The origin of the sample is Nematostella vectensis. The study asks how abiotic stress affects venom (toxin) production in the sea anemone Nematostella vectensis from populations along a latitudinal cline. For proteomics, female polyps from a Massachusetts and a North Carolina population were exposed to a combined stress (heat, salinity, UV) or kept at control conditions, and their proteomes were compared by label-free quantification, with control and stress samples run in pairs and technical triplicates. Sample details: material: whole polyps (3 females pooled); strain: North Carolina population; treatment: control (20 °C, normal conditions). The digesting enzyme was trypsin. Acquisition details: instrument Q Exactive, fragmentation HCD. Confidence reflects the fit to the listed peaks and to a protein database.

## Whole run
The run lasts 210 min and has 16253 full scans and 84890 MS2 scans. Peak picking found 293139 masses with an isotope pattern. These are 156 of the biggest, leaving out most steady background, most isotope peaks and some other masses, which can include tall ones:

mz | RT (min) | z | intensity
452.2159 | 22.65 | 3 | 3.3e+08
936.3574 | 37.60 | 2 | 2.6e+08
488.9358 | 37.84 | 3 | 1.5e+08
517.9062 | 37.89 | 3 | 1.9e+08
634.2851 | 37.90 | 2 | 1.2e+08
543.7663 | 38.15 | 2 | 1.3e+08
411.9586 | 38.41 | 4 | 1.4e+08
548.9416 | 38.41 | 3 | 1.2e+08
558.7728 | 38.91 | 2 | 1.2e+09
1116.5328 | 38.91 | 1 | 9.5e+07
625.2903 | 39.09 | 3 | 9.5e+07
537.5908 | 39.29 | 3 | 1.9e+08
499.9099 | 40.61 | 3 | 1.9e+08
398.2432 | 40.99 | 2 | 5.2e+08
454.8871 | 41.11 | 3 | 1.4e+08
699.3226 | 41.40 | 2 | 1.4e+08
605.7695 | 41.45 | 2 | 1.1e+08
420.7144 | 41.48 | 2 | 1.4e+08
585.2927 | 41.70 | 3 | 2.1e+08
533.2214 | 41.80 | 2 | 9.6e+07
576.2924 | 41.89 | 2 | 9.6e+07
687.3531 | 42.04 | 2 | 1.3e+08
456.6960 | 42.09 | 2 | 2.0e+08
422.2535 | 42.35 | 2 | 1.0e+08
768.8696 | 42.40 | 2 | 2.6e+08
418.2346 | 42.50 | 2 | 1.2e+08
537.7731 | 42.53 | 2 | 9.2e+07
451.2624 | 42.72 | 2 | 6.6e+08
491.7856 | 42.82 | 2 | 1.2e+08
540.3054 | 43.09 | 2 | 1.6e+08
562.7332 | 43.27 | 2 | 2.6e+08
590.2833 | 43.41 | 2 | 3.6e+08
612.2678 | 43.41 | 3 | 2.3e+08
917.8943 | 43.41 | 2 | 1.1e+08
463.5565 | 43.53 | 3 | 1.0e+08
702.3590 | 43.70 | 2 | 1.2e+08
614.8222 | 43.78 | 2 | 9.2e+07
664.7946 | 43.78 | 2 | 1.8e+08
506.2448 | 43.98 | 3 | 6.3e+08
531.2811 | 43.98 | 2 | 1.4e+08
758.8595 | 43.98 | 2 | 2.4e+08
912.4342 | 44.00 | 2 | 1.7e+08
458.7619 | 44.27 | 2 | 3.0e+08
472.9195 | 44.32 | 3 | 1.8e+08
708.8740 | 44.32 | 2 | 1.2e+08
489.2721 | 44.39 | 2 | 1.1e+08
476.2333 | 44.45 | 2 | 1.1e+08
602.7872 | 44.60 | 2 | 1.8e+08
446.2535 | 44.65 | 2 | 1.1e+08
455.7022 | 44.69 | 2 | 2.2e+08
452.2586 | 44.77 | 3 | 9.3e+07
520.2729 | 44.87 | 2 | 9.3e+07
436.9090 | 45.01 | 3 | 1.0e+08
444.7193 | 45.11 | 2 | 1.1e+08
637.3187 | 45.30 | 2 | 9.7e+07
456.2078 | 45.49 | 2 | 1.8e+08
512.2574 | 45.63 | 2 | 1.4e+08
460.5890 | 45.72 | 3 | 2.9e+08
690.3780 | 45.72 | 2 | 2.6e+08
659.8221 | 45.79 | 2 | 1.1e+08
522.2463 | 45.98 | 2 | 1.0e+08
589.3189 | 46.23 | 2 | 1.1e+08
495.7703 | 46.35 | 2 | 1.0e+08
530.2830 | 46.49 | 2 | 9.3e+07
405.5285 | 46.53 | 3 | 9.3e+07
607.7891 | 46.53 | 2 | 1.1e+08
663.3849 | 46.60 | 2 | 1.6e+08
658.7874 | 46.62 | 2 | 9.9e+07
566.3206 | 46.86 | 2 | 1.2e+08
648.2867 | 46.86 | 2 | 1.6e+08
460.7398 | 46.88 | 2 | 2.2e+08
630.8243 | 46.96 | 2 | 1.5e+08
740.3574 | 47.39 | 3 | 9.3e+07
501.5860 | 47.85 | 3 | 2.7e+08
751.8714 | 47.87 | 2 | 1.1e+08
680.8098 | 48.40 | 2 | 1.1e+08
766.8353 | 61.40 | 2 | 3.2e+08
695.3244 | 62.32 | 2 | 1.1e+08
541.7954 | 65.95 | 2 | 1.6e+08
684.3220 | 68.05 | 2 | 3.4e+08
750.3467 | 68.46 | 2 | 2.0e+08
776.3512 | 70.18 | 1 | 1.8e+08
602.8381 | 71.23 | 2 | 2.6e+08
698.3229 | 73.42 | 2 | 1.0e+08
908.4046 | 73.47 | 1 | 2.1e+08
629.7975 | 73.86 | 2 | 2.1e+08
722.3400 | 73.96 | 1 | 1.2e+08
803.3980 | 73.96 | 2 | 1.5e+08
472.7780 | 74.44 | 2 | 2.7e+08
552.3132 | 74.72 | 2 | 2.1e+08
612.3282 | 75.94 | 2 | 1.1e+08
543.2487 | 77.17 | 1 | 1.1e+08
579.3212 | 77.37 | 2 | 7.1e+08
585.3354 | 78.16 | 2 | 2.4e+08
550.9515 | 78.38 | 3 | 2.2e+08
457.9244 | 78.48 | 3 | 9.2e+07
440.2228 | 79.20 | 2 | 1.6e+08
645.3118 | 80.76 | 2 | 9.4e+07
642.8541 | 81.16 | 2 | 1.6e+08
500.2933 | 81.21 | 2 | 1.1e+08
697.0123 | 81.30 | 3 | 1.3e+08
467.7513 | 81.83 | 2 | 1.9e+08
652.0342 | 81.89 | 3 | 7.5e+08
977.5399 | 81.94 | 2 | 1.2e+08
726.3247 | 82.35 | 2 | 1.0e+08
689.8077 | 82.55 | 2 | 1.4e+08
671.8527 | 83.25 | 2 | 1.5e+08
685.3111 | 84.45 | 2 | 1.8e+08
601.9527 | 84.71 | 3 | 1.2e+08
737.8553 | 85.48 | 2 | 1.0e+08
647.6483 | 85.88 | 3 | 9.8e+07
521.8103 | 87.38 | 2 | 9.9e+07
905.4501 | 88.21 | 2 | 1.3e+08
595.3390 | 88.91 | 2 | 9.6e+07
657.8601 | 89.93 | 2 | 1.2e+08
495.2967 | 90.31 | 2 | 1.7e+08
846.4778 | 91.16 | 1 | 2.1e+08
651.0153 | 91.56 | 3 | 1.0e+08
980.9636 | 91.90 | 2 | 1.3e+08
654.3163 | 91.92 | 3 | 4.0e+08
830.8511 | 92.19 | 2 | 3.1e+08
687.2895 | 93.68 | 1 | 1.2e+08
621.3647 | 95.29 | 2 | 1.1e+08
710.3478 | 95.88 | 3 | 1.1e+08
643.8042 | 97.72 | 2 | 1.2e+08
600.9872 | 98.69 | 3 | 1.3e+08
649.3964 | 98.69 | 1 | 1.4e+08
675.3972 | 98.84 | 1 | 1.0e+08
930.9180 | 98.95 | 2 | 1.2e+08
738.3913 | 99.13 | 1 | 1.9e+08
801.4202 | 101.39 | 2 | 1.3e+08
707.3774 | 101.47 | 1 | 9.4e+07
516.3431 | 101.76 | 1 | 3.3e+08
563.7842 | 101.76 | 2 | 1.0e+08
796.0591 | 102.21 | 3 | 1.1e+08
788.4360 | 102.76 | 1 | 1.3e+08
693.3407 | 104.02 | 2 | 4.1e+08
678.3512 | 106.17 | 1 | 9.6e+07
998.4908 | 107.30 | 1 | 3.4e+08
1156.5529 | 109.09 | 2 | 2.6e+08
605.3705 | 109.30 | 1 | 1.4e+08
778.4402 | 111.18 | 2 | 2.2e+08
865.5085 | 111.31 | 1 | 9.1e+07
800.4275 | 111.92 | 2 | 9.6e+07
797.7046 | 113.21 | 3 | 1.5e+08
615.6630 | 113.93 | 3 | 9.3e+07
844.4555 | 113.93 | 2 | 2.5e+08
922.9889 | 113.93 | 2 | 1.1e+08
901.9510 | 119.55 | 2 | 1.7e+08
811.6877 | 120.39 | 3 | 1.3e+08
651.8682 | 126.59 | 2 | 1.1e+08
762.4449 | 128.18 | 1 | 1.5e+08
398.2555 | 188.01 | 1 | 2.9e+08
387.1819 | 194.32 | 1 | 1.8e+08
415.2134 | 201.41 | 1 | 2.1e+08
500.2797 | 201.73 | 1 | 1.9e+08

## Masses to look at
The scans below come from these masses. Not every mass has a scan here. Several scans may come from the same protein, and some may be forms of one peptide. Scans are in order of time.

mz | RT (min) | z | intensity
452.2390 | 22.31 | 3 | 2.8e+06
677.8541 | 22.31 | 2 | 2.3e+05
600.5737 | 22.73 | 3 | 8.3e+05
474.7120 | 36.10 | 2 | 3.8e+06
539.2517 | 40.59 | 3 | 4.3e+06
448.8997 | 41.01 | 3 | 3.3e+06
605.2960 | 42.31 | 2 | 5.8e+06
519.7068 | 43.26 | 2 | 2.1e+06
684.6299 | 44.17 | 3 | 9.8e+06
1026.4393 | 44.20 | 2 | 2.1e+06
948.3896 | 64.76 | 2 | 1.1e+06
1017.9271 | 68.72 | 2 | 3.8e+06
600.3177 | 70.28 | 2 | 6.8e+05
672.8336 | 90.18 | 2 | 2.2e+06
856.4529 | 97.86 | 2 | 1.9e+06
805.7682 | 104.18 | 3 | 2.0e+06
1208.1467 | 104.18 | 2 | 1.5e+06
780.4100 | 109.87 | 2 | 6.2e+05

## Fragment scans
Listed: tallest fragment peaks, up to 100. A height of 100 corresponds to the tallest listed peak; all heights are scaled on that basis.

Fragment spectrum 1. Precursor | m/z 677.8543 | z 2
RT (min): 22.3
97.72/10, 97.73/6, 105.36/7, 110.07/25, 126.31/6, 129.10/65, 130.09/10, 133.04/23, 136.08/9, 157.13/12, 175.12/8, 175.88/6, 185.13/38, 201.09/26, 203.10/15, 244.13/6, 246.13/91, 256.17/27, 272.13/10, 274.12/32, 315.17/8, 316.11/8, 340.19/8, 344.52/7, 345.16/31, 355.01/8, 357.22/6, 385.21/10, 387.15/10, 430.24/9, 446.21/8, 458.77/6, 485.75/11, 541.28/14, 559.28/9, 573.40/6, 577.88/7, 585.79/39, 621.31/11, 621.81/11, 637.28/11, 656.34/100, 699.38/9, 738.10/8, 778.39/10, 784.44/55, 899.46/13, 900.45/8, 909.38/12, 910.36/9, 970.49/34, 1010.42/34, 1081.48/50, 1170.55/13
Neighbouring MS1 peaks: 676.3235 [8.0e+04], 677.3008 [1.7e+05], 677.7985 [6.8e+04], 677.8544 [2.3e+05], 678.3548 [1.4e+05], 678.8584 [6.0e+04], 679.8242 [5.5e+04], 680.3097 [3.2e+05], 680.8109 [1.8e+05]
Best hit: LAAEADKPERAPS (99%)
From: Uncharacterized protein (NEMVEDRAFT_v1g243682, A7S917)
Assignments: a2+ at 157.13, b2+ at 185.13, AE internal at 201.09, y2+ at 203.10, DK internal at 244.13, b3+ at 256.17, AAE internal at 272.13, EAD internal at 316.11, b4+ at 385.21, AEAD internal at 387.15, y4+ at 430.24, y9++ at 485.75, b10++ at 541.28, y5+ at 559.28, y11++ at 585.79, y12++ at 621.31, y12++ isotope at 621.81, y6+ at 656.34, b7+ at 699.38, y7+ at 784.44, y8+ at 899.46, y9+ at 970.49, y11+ at 1170.55

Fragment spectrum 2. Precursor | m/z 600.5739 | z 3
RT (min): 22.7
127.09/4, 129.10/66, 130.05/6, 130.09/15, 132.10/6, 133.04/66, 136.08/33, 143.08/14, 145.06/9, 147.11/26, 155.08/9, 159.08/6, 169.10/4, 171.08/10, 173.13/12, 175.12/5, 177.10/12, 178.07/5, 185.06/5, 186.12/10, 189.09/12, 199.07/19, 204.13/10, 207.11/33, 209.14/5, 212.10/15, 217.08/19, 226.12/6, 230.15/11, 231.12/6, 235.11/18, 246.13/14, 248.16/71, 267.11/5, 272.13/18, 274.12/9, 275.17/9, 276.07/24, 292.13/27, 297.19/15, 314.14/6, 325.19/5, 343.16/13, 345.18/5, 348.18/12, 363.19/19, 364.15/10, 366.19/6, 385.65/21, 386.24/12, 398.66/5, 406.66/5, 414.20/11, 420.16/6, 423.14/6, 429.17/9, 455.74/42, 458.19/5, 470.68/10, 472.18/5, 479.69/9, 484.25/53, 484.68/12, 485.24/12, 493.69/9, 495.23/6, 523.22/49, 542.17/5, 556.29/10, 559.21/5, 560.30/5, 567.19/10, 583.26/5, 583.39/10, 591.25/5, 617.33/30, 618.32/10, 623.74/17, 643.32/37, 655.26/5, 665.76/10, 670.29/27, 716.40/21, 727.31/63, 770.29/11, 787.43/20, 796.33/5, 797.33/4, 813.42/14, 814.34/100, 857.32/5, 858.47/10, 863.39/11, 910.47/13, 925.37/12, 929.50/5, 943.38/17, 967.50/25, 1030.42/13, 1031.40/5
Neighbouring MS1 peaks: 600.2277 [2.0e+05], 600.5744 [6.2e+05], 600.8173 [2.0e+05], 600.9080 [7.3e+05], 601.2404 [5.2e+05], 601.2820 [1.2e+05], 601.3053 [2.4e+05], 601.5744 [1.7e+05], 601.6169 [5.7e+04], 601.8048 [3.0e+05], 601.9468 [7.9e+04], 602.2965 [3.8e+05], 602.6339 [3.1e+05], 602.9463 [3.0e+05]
Best hit: (carb)-GKHEC(cam)DSESGFC(cam)DTK (75%)
From: Uncharacterized protein (NEMVEDRAFT_v1g243682, A7S917), if the peptide is right
Assignments: y1-H2O+ at 129.10, y1-NH3+ at 130.09, imm C(cam) at 133.04, y1+ at 147.11, b2-NH3+ at 212.10, y2-H2O+ at 230.15, y2+ at 248.16, SGF-H2O internal at 274.12, SGF internal at 292.13, y3-H2O+ at 345.18, b3-H2O+ at 348.18, y3+ at 363.19, b3+ at 366.19, b6++ at 385.65, b7-H2O++ at 420.16, FC(cam)D internal at 423.14, b7++ at 429.17, b8-H2O++ at 484.68, b8++ at 493.69, b4+ at 495.23, y4+ at 523.22, HEC(cam)D internal at 542.17, b5+ at 655.26, y5+ at 670.29, y6+ at 727.31, b6+ at 770.29, y7-H2O+ at 796.33, y7-NH3+ at 797.33, y7+ at 814.34, b7+ at 857.32, y8-H2O+ at 925.37, y8+ at 943.38, y9+ at 1030.42

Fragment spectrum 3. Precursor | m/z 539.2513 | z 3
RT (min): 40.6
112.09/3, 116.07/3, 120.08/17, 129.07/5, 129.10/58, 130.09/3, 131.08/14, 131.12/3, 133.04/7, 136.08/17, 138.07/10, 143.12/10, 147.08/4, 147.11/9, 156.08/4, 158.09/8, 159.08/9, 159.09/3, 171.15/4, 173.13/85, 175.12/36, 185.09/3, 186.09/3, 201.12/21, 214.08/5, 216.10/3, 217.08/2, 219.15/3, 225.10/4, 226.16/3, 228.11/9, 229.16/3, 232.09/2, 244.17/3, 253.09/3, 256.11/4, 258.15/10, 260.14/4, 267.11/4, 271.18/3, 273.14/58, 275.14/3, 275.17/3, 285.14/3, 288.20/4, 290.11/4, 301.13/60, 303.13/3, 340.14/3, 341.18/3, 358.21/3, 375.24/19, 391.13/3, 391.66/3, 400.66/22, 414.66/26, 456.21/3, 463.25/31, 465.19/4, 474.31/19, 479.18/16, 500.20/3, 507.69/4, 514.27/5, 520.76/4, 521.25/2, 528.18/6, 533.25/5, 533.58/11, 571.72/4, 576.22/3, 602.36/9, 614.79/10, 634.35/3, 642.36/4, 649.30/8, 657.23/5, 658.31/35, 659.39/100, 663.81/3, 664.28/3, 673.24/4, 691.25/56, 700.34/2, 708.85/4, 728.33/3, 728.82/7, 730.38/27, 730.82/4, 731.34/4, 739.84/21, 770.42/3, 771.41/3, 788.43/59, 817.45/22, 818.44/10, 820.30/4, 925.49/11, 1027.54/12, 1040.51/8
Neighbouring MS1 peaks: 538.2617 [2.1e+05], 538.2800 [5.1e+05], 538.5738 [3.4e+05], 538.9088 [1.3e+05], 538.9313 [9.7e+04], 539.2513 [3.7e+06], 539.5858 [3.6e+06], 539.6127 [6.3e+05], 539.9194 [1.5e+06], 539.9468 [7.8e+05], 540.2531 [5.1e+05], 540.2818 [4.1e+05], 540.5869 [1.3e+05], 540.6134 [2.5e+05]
Best hit: HYSGMDHEGQVSLR (99%)
From: Uncharacterized protein (NEMVEDRAFT_v1g243682, A7S917)
Assignments: imm R-NH3 at 112.09, imm Y at 136.08, y1-NH3+ at 158.09, SL-CO internal at 173.13, y1+ at 175.12, GQ internal at 186.09, SL internal at 201.12, DH-CO internal at 225.10, DH internal at 253.09, HE internal at 267.11, y2-NH3+ at 271.18, a2+ at 273.14, y2+ at 288.20, b2+ at 301.13, y3-NH3+ at 358.21, y3+ at 375.24, SGMD internal at 391.13, b7++ at 414.66, y8++ at 463.25, y4+ at 474.31, b8++ at 479.18, b9++ at 507.69, y9++ at 520.76, parent-H2O+++ at 533.25, parent-NH3+++ at 533.58, b10++ at 571.72, b5+ at 576.22, y5+ at 602.36, y11++ at 614.79, y6-NH3+ at 642.36, y12-H2O++ at 649.30, y12++ at 658.31, y6+ at 659.39, b6-H2O+ at 673.24, b6+ at 691.25, y13++ at 739.84, y7-H2O+ at 770.42, y7-NH3+ at 771.41, y7+ at 788.43, y8+ at 925.49, y9+ at 1040.51

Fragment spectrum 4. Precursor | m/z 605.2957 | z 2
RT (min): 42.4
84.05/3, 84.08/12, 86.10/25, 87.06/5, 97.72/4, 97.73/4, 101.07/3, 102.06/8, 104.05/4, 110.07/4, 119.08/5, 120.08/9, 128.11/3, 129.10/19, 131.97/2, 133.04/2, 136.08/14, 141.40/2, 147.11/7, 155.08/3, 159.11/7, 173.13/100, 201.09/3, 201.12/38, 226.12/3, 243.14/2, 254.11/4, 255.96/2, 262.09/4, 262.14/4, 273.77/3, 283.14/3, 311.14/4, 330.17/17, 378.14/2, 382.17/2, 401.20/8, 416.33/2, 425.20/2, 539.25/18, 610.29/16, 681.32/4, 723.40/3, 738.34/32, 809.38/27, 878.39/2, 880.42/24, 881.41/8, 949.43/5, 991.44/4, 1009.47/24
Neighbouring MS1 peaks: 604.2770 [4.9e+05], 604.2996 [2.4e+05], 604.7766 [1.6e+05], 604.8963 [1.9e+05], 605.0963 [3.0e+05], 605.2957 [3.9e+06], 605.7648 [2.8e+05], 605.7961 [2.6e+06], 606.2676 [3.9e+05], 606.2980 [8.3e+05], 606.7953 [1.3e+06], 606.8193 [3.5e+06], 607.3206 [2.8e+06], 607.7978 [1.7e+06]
Best hit: SIEAAGAAGGYDK (99%)
From: Uncharacterized protein (NEMVEDRAFT_v1g243682, A7S917)
Assignments: imm E-H2O at 84.05, imm K-NH3 at 84.08, imm L/I at 86.10, imm E at 102.06, y1-H2O+ at 129.10, imm Y at 136.08, y1+ at 147.11, a2+ at 173.13, EA internal at 201.09, b2+ at 201.12, IE internal at 243.14, y2+ at 262.14, b3+ at 330.17, b4+ at 401.20, y5+ at 539.25, y6+ at 610.29, y7+ at 681.32, y8+ at 738.34, y9+ at 809.38, y10+ at 880.42, y11+ at 1009.47

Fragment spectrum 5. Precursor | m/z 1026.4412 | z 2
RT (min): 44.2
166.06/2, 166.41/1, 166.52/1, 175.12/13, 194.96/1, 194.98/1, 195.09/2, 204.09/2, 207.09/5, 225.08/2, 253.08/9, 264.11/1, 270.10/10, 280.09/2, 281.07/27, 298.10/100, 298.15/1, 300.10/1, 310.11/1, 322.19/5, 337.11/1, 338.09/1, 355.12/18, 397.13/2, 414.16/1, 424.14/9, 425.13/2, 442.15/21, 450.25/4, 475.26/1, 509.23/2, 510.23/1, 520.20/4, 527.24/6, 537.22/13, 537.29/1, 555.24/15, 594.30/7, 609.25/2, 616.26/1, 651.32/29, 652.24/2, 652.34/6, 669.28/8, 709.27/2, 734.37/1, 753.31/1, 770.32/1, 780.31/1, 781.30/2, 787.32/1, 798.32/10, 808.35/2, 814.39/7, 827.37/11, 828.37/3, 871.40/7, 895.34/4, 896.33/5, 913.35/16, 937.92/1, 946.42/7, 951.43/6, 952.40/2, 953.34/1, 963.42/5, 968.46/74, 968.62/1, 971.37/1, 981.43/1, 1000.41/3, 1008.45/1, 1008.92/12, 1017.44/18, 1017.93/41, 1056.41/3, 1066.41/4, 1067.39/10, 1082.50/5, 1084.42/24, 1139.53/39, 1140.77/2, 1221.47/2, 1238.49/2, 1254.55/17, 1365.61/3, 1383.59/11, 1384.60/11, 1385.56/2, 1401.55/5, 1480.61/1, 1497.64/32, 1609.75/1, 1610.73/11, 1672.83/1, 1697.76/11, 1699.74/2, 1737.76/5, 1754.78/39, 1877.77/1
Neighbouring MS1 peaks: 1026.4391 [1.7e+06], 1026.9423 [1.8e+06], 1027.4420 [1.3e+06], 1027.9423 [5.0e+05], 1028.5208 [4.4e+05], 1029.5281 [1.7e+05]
Best hit: C(cam)HGSINEDGNPGYGGSQFR (99%)
From: Uncharacterized protein (NEMVEDRAFT_v1g243682, A7S917)
Assignments: y1+ at 175.12, HG internal at 195.09, a2+ at 270.10, b2-H2O+ at 280.09, b2+ at 298.10, y2+ at 322.19, b3-H2O+ at 337.11, b3+ at 355.12, a4+ at 414.16, b4-H2O+ at 424.14, b4+ at 442.15, y3+ at 450.25, a5+ at 527.24, b5-H2O+ at 537.22, b5+ at 555.24, y5+ at 594.30, y6+ at 651.32, b6+ at 669.28, a7+ at 770.32, b7-H2O+ at 780.31, b7-NH3+ at 781.30, b7+ at 798.32, y7+ at 814.39, y8+ at 871.40, b8-H2O+ at 895.34, b8+ at 913.35, y18++ at 946.42, y9-NH3+ at 951.43, b9-NH3+ at 953.34, y9+ at 968.46, parent-H2O++ at 1017.44, parent-NH3++ at 1017.93, a10+ at 1056.41, b10-H2O+ at 1066.41, b10-NH3+ at 1067.39, y10+ at 1082.50, b10+ at 1084.42, y11+ at 1139.53, b12-NH3+ at 1221.47, b12+ at 1238.49, y12+ at 1254.55, y13+ at 1383.59, y13+ isotope at 1384.60, b13+ at 1401.55, y14-NH3+ at 1480.61, y14+ at 1497.64, y15+ at 1610.73, y16+ at 1697.76, y17-NH3+ at 1737.76, y17+ at 1754.78

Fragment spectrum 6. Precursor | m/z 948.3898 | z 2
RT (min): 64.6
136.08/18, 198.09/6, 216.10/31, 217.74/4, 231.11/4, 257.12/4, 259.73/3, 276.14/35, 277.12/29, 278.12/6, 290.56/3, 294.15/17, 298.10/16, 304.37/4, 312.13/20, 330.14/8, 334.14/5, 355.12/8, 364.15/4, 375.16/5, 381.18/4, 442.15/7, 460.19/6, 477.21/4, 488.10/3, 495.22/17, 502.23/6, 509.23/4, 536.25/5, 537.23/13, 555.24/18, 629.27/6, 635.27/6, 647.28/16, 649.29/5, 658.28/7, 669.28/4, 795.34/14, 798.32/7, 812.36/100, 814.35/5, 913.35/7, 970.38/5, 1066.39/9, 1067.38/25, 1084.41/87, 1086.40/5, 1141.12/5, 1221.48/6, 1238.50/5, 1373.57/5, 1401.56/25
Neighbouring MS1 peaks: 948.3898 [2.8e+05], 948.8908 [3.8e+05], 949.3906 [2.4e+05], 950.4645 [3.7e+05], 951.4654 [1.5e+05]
Compared with scan 5, this peptide measures about 156.10 Da lighter. The peaks in common include that scan's b4+, b5+, b6+, b7+, b8+, b10+, b12+ and b13+. Moved by the same mass: scan 5's y3+ to 294.15 (y2+ here), y6+ to 495.22 (y5+ here), y7+ to 658.28 (y6+ here), y9+ to 812.36 (y8+ here).
Best hit: C(cam)HGSINEDGNPGYGGSQF (99%)
From: Uncharacterized protein (NEMVEDRAFT_v1g243682, A7S917)
Assignments: imm Y at 136.08, SQ-H2O internal at 198.09, SQ internal at 216.10, y2-H2O+ at 276.14, y2-NH3+ at 277.12, y2+ at 294.15, b2+ at 298.10, GGSQ internal at 330.14, b3+ at 355.12, y3-NH3+ at 364.15, PGYG internal at 375.16, y3+ at 381.18, b4+ at 442.15, y5-H2O+ at 477.21, y5+ at 495.22, b5-H2O+ at 537.23, b5+ at 555.24, y6+ at 658.28, b6+ at 669.28, y8-NH3+ at 795.34, b7+ at 798.32, y8+ at 812.36, b8+ at 913.35, b9+ at 970.38, b10-H2O+ at 1066.39, b10-NH3+ at 1067.38, b10+ at 1084.41, b12-NH3+ at 1221.48, b12+ at 1238.50, a13+ at 1373.57, b13+ at 1401.56

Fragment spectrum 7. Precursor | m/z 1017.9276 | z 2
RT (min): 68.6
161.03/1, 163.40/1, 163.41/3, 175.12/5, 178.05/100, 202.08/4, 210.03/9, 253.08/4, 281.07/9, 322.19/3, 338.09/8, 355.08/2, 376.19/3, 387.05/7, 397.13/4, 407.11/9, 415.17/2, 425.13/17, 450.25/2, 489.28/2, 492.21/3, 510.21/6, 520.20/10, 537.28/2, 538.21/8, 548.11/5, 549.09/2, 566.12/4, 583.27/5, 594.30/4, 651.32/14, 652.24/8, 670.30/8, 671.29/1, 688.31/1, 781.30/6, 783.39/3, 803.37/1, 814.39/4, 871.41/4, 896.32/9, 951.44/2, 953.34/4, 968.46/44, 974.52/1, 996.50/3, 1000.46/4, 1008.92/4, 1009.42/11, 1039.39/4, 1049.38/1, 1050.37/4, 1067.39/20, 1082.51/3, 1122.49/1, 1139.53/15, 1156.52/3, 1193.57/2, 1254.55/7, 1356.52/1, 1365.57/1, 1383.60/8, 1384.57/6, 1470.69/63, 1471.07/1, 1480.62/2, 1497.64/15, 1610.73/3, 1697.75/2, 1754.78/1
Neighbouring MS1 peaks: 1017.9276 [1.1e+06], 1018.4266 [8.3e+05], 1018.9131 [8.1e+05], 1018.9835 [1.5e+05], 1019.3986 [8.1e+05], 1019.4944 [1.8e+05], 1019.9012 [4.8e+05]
Compared with scan 5, the neutral mass is about 17.03 Da lighter. Recurring here: scan 5's y10+, y11+, y12+, y13+, y14+, y15+, y16+ and y17+. Shifted by that mass: scan 5's b2+ to 281.07, b3+ to 338.09, b4+ to 425.13, b5+ to 538.21, b7+ to 781.30.
Best hit: C(pyrocam)HGSINEDGNPGYGGSQFR (75%)
From: Uncharacterized protein (NEMVEDRAFT_v1g243682, A7S917), if the peptide is right
Assignments: y1+ at 175.12, GGS internal at 202.08, a2+ at 253.08, b2+ at 281.07, y2+ at 322.19, b3+ at 338.09, a4+ at 397.13, b4-H2O+ at 407.11, b4+ at 425.13, y3+ at 450.25, a5+ at 510.21, b5-H2O+ at 520.20, y4+ at 537.28, b5+ at 538.21, y5+ at 594.30, y6+ at 651.32, b7+ at 781.30, y7+ at 814.39, y8+ at 871.41, b8+ at 896.32, y9-NH3+ at 951.44, b9+ at 953.34, y9+ at 968.46, parent-H2O++ at 1008.92, parent-NH3++ at 1009.42, a10+ at 1039.39, b10-H2O+ at 1049.38, b10-NH3+ at 1050.37, b10+ at 1067.39, y10+ at 1082.51, y11-NH3+ at 1122.49, y11+ at 1139.53, y12+ at 1254.55, y13-H2O+ at 1365.57, y13+ at 1383.60, y14-NH3+ at 1480.62, y14+ at 1497.64, y15+ at 1610.73, y16+ at 1697.75, y17+ at 1754.78

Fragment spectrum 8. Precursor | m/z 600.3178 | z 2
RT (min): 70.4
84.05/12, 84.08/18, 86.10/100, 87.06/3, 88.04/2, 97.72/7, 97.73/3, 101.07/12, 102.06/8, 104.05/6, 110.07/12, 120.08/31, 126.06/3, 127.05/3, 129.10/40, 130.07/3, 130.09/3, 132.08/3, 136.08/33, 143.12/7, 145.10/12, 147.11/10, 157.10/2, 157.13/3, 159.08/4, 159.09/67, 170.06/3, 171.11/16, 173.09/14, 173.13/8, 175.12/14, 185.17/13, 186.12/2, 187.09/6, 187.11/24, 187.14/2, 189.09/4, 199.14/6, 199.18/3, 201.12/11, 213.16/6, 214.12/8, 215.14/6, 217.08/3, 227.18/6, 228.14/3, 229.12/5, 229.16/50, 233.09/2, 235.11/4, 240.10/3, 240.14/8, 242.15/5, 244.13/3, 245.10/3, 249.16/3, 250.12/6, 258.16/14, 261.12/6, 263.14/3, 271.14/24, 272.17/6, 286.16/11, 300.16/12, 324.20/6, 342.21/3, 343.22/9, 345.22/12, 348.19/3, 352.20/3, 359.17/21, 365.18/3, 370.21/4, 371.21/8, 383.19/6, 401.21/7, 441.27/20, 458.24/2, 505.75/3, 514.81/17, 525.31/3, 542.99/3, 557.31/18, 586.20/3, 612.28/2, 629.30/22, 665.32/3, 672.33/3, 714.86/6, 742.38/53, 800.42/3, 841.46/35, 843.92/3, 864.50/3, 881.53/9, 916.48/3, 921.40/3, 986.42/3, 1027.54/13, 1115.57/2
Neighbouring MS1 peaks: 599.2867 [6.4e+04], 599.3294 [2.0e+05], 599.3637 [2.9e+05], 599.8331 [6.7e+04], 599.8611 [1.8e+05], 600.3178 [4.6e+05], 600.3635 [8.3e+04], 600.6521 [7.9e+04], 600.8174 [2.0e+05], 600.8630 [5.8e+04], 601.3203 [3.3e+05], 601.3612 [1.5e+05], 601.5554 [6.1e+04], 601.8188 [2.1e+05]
Best hit: TAWVINNPER (99%)
From: Uncharacterized protein (NEMVEDRAFT_v1g243682, A7S917)
Assignments: imm E-H2O at 84.05, imm L/I at 86.10, imm N at 87.06, imm E at 102.06, a2+ at 145.10, imm W at 159.09, b2+ at 173.09, y1+ at 175.12, y2-H2O+ at 286.16, b3+ at 359.17, y3+ at 401.21, b4+ at 458.24, y8-NH3++ at 505.75, y5-NH3+ at 612.28, y5+ at 629.30, y6+ at 742.38, y7+ at 841.46, y8+ at 1027.54

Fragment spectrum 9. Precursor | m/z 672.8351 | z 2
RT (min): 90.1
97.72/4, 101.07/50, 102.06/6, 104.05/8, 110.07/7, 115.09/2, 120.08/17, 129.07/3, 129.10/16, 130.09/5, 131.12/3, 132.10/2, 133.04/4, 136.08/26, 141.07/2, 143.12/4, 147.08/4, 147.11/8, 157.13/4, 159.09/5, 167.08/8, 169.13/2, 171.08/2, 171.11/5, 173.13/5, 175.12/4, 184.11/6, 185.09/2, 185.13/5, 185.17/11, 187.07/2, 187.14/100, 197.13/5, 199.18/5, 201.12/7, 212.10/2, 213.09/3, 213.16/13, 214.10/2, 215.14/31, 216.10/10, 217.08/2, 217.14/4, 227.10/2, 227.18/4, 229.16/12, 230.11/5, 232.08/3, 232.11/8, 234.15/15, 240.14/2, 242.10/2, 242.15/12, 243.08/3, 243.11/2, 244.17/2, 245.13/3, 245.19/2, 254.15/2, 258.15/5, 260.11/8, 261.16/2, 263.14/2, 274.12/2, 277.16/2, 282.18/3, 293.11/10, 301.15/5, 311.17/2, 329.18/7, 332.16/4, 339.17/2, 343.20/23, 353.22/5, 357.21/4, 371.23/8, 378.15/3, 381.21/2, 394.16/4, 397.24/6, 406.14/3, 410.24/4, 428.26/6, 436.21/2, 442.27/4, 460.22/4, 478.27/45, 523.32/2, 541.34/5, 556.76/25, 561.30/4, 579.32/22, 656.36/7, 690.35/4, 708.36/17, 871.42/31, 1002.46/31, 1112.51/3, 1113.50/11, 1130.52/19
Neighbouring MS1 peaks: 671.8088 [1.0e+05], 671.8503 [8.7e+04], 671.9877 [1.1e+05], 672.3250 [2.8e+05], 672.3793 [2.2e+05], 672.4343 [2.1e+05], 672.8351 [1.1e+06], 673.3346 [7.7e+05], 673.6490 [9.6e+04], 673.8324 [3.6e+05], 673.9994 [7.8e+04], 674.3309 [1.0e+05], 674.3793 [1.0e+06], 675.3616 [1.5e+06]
Best hit: TLQMYETPFSK (99%)
From: Uncharacterized protein (NEMVEDRAFT_v1g243682, A7S917)
Assignments: imm Q at 101.07, imm E at 102.06, imm M at 104.05, imm F at 120.08, y1-H2O+ at 129.10, y1-NH3+ at 130.09, imm Y at 136.08, y1+ at 147.11, a2+ at 187.14, b2-H2O+ at 197.13, b2+ at 215.14, QM-CO internal at 232.11, y2+ at 234.15, LQ internal at 242.15, PF internal at 245.13, QM internal at 260.11, YE internal at 293.11, PFS internal at 332.16, b3+ at 343.20, y3+ at 381.21, YET internal at 394.16, y7++ at 436.21, y4+ at 478.27, y9-H2O++ at 556.76, y5-H2O+ at 561.30, y5+ at 579.32, y6-H2O+ at 690.35, y6+ at 708.36, y7+ at 871.42, y8+ at 1002.46, y9-H2O+ at 1112.51, y9-NH3+ at 1113.50, y9+ at 1130.52

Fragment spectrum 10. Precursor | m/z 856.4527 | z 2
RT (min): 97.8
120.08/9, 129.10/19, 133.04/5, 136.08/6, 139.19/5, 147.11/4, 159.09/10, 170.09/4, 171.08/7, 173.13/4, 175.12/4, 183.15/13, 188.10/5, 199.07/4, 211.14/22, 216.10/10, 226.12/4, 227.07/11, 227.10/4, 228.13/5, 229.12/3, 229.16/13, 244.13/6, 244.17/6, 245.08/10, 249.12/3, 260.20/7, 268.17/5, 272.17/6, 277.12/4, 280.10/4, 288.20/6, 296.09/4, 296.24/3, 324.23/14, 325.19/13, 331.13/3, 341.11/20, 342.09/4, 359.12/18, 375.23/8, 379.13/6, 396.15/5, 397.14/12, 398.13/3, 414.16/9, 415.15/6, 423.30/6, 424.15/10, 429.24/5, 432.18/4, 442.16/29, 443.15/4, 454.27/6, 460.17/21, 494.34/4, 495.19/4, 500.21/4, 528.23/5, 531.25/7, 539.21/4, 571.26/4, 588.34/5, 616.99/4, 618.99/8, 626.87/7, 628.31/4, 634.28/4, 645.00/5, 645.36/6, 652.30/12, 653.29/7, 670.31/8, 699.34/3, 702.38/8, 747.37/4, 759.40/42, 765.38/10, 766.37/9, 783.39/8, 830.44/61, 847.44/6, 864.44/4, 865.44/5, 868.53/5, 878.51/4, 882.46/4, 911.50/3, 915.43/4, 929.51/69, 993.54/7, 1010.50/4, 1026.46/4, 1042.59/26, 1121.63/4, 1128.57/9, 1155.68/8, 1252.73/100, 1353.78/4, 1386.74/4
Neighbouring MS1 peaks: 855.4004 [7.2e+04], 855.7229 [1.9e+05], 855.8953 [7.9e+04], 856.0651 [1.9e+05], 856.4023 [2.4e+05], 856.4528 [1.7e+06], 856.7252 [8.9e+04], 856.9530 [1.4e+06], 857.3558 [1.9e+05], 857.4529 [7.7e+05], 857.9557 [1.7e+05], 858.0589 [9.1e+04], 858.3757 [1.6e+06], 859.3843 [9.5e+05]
Best hit: EDNTPLIVAGGGGGVDKL (99%)
From: Uncharacterized protein (NEMVEDRAFT_v1g243682, A7S917)
Assignments: PL-CO internal at 183.15, NT-CO internal at 188.10, PL internal at 211.14, NT internal at 216.10, b2-H2O+ at 227.07, VAG internal at 228.13, DK internal at 244.13, b2+ at 245.08, y2+ at 260.20, PLI internal at 324.23, a3+ at 331.13, b3-H2O+ at 341.11, b3-NH3+ at 342.09, b3+ at 359.12, y3+ at 375.23, PLIV internal at 423.30, b4-H2O+ at 442.16, b4+ at 460.17, PLIVA internal at 494.34, b5-H2O+ at 539.21, y6+ at 588.34, y14++ at 626.87, y7+ at 645.36, b6-H2O+ at 652.30, b6+ at 670.31, y8+ at 702.38, y9+ at 759.40, b7-H2O+ at 765.38, b7-NH3+ at 766.37, b7+ at 783.39, y10+ at 830.44, b8-H2O+ at 864.44, b8-NH3+ at 865.44, b8+ at 882.46, y11-H2O+ at 911.50, y11+ at 929.51, y12+ at 1042.59, y13+ at 1155.68, y14+ at 1252.73, y15+ at 1353.78

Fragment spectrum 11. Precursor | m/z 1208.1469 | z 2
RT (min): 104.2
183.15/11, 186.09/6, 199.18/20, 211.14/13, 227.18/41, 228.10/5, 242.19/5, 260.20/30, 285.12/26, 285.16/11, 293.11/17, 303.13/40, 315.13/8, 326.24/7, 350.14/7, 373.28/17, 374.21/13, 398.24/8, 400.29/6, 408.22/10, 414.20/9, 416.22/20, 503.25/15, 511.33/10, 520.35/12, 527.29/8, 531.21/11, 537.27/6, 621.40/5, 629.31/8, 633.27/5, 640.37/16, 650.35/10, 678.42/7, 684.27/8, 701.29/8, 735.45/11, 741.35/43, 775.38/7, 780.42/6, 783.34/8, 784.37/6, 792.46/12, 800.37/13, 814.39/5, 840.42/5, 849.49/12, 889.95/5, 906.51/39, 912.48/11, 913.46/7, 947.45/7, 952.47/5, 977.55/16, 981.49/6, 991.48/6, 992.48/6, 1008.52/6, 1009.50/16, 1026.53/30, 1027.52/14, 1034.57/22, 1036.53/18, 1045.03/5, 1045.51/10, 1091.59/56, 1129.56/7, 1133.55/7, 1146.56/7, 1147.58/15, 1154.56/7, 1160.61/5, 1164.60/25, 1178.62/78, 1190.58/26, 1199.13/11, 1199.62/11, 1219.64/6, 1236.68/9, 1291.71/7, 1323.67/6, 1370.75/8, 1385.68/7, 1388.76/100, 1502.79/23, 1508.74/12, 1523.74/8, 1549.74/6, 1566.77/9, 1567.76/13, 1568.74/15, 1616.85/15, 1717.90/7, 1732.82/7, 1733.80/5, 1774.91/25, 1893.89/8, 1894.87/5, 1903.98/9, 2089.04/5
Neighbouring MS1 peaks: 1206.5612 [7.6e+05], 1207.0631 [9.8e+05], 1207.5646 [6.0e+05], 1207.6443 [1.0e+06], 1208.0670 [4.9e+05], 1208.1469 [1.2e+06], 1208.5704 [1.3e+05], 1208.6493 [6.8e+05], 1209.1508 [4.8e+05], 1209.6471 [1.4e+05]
Best hit: ILVGQEGTNNPISGGAGGGGGTFILK selected as M+1 (99%)
From: Uncharacterized protein (NEMVEDRAFT_v1g243682, A7S917)
Assignments: PI-CO internal at 183.15, GQ internal at 186.09, a2+ at 199.18, PI internal at 211.14, b2+ at 227.18, y2-H2O+ at 242.19, y2+ at 260.20, VGQ internal at 285.16, GQE internal at 315.13, b3+ at 326.24, y3+ at 373.28, LVGQ internal at 398.24, VGQE internal at 414.20, b5+ at 511.33, y4+ at 520.35, y5+ at 621.40, b6+ at 640.37, y6+ at 678.42, y7+ at 735.45, b8-H2O+ at 780.42, y8+ at 792.46, y9+ at 849.49, y10+ at 906.51, b9+ at 912.48, y11+ at 977.55, b10-H2O+ at 1008.52, b10-NH3+ at 1009.50, b10+ at 1026.53, y12+ at 1034.57, y23++ at 1045.03, y13+ at 1091.59, y14-H2O+ at 1160.61, y14+ at 1178.62, parent-NH3++ at 1199.13, b12-NH3+ at 1219.64, y15+ at 1291.71, y16-H2O+ at 1370.75, y16+ at 1388.76, y17+ at 1502.79, y18+ at 1616.85, y19+ at 1717.90, y20+ at 1774.91, y21+ at 1903.98, y23+ at 2089.04

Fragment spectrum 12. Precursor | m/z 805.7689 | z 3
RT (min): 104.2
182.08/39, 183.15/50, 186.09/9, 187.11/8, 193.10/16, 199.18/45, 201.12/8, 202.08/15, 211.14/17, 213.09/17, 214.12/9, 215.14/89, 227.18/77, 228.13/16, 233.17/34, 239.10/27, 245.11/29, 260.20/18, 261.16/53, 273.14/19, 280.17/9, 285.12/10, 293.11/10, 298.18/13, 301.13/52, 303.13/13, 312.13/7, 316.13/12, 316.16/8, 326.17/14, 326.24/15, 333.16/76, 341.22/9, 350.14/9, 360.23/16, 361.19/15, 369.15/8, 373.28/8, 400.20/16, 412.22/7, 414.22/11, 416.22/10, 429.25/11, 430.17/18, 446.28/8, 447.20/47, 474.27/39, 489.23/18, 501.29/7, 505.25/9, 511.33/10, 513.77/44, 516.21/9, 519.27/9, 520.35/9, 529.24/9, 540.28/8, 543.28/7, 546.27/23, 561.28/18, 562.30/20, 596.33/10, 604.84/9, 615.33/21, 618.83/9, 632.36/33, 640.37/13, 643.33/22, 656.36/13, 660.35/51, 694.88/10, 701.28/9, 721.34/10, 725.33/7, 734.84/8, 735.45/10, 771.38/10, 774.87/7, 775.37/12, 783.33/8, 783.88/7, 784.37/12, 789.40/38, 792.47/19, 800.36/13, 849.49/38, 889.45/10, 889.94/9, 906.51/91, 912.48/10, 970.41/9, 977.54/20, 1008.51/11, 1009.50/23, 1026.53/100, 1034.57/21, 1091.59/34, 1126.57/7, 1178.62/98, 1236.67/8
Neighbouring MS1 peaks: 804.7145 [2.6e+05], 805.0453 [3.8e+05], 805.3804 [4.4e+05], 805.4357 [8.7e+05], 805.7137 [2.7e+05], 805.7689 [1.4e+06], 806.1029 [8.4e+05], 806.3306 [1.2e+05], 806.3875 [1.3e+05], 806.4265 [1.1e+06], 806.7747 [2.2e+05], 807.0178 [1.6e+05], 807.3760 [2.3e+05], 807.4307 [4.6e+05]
Best hit: ILVGQEGTNNPISGGAGGGGGTFILK selected as M+1 (99%)
From: Uncharacterized protein (NEMVEDRAFT_v1g243682, A7S917)
Assignments: GGA internal at 186.09, a2+ at 199.18, SGG internal at 202.08, b2+ at 227.18, y2+ at 260.20, PIS-H2O internal at 280.17, PIS internal at 298.18, b3+ at 326.24, y3+ at 373.28, NPIS internal at 412.22, b5+ at 511.33, y4+ at 520.35, b6+ at 640.37, y16++ at 694.88, y7+ at 735.45, y8+ at 792.47, y9+ at 849.49, y10+ at 906.51, b9+ at 912.48, y11+ at 977.54, b10-H2O+ at 1008.51, b10-NH3+ at 1009.50, b10+ at 1026.53, y12+ at 1034.57, y13+ at 1091.59, y14+ at 1178.62, b12+ at 1236.67

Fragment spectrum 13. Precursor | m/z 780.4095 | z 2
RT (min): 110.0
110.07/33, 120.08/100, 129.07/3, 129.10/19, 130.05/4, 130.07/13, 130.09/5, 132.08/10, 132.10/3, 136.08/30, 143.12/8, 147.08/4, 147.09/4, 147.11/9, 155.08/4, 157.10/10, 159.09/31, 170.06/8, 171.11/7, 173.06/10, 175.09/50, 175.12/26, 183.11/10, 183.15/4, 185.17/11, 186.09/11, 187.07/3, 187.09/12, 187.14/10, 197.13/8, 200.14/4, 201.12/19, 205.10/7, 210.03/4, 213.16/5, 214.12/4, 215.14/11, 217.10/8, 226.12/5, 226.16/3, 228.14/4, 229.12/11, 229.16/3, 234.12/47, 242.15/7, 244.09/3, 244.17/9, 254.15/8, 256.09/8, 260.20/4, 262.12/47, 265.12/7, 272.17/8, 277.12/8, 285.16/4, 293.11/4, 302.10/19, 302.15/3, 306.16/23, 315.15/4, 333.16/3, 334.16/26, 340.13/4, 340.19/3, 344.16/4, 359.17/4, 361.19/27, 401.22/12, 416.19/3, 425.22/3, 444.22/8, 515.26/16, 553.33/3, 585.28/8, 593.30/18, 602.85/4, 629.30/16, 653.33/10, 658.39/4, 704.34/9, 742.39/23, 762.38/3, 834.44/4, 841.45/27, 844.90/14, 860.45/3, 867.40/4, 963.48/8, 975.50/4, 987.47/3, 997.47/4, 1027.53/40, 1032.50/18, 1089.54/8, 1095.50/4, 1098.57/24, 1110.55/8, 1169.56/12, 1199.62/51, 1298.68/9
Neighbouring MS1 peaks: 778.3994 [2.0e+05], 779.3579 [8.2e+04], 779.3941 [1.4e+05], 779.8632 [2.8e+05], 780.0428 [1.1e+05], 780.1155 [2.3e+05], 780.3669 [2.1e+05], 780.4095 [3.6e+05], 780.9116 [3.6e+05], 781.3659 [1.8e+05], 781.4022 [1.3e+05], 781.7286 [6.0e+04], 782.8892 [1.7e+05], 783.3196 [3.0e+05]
Compared with scan 8, this peptide measures about 360.18 Da heavier. The peaks in common include scan 8's y1+, y3+, y5+, y6+, y7+ and y8+.
Best hit: NFVTAWVINNPER (99%)
From: Uncharacterized protein (NEMVEDRAFT_v1g243682, A7S917)
Assignments: imm F at 120.08, imm W at 159.09, y1+ at 175.12, VT-H2O internal at 183.11, VI-CO internal at 185.17, IN-CO internal at 200.14, VT internal at 201.12, VI internal at 213.16, IN internal at 228.14, a2+ at 234.12, b2+ at 262.12, b3-NH3+ at 344.16, TAW internal at 359.17, b3+ at 361.19, y3+ at 401.22, b4-H2O+ at 444.22, y4+ at 515.26, y5+ at 629.30, y6+ at 742.39, y7+ at 841.45, y8+ at 1027.53, y9+ at 1098.57, y10+ at 1199.62, y11+ at 1298.68

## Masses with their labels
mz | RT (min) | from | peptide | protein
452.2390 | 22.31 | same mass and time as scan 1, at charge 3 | LAAEADKPERAPS | Uncharacterized protein (A7S917)
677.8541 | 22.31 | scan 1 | LAAEADKPERAPS | Uncharacterized protein (A7S917)
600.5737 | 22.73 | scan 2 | (carb)-GKHEC(cam)DSESGFC(cam)DTK (uncertain) | Uncharacterized protein (A7S917), if the peptide is right
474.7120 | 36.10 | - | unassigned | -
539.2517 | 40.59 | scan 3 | HYSGMDHEGQVSLR | Uncharacterized protein (A7S917)
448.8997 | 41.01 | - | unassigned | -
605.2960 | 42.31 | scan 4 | SIEAAGAAGGYDK | Uncharacterized protein (A7S917)
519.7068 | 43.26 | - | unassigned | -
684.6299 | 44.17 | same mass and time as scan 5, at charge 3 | C(cam)HGSINEDGNPGYGGSQFR | Uncharacterized protein (A7S917)
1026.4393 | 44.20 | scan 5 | C(cam)HGSINEDGNPGYGGSQFR | Uncharacterized protein (A7S917)
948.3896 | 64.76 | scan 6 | C(cam)HGSINEDGNPGYGGSQF | Uncharacterized protein (A7S917)
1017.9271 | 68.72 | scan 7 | C(pyrocam)HGSINEDGNPGYGGSQFR (uncertain) | Uncharacterized protein (A7S917), if the peptide is right
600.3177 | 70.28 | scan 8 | TAWVINNPER | Uncharacterized protein (A7S917)
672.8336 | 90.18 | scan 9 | TLQMYETPFSK | Uncharacterized protein (A7S917)
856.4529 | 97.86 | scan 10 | EDNTPLIVAGGGGGVDKL | Uncharacterized protein (A7S917)
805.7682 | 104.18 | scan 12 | ILVGQEGTNNPISGGAGGGGGTFILK selected as M+1 | Uncharacterized protein (A7S917)
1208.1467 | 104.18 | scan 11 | ILVGQEGTNNPISGGAGGGGGTFILK selected as M+1 | Uncharacterized protein (A7S917)
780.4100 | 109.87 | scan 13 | NFVTAWVINNPER | Uncharacterized protein (A7S917)

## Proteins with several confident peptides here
- Scans 1, 3, 4, 5, 6, 8, 9, 10, 11, 12 and 13: 10 peptides of Uncharacterized protein (NEMVEDRAFT_v1g243682, A7S917). These scans cover residues 127-137, 199-211, 225-237, 268-281, 296-308, 337-380 and 387-405 of its 540 residues. Scans 2 and 7 may belong here too.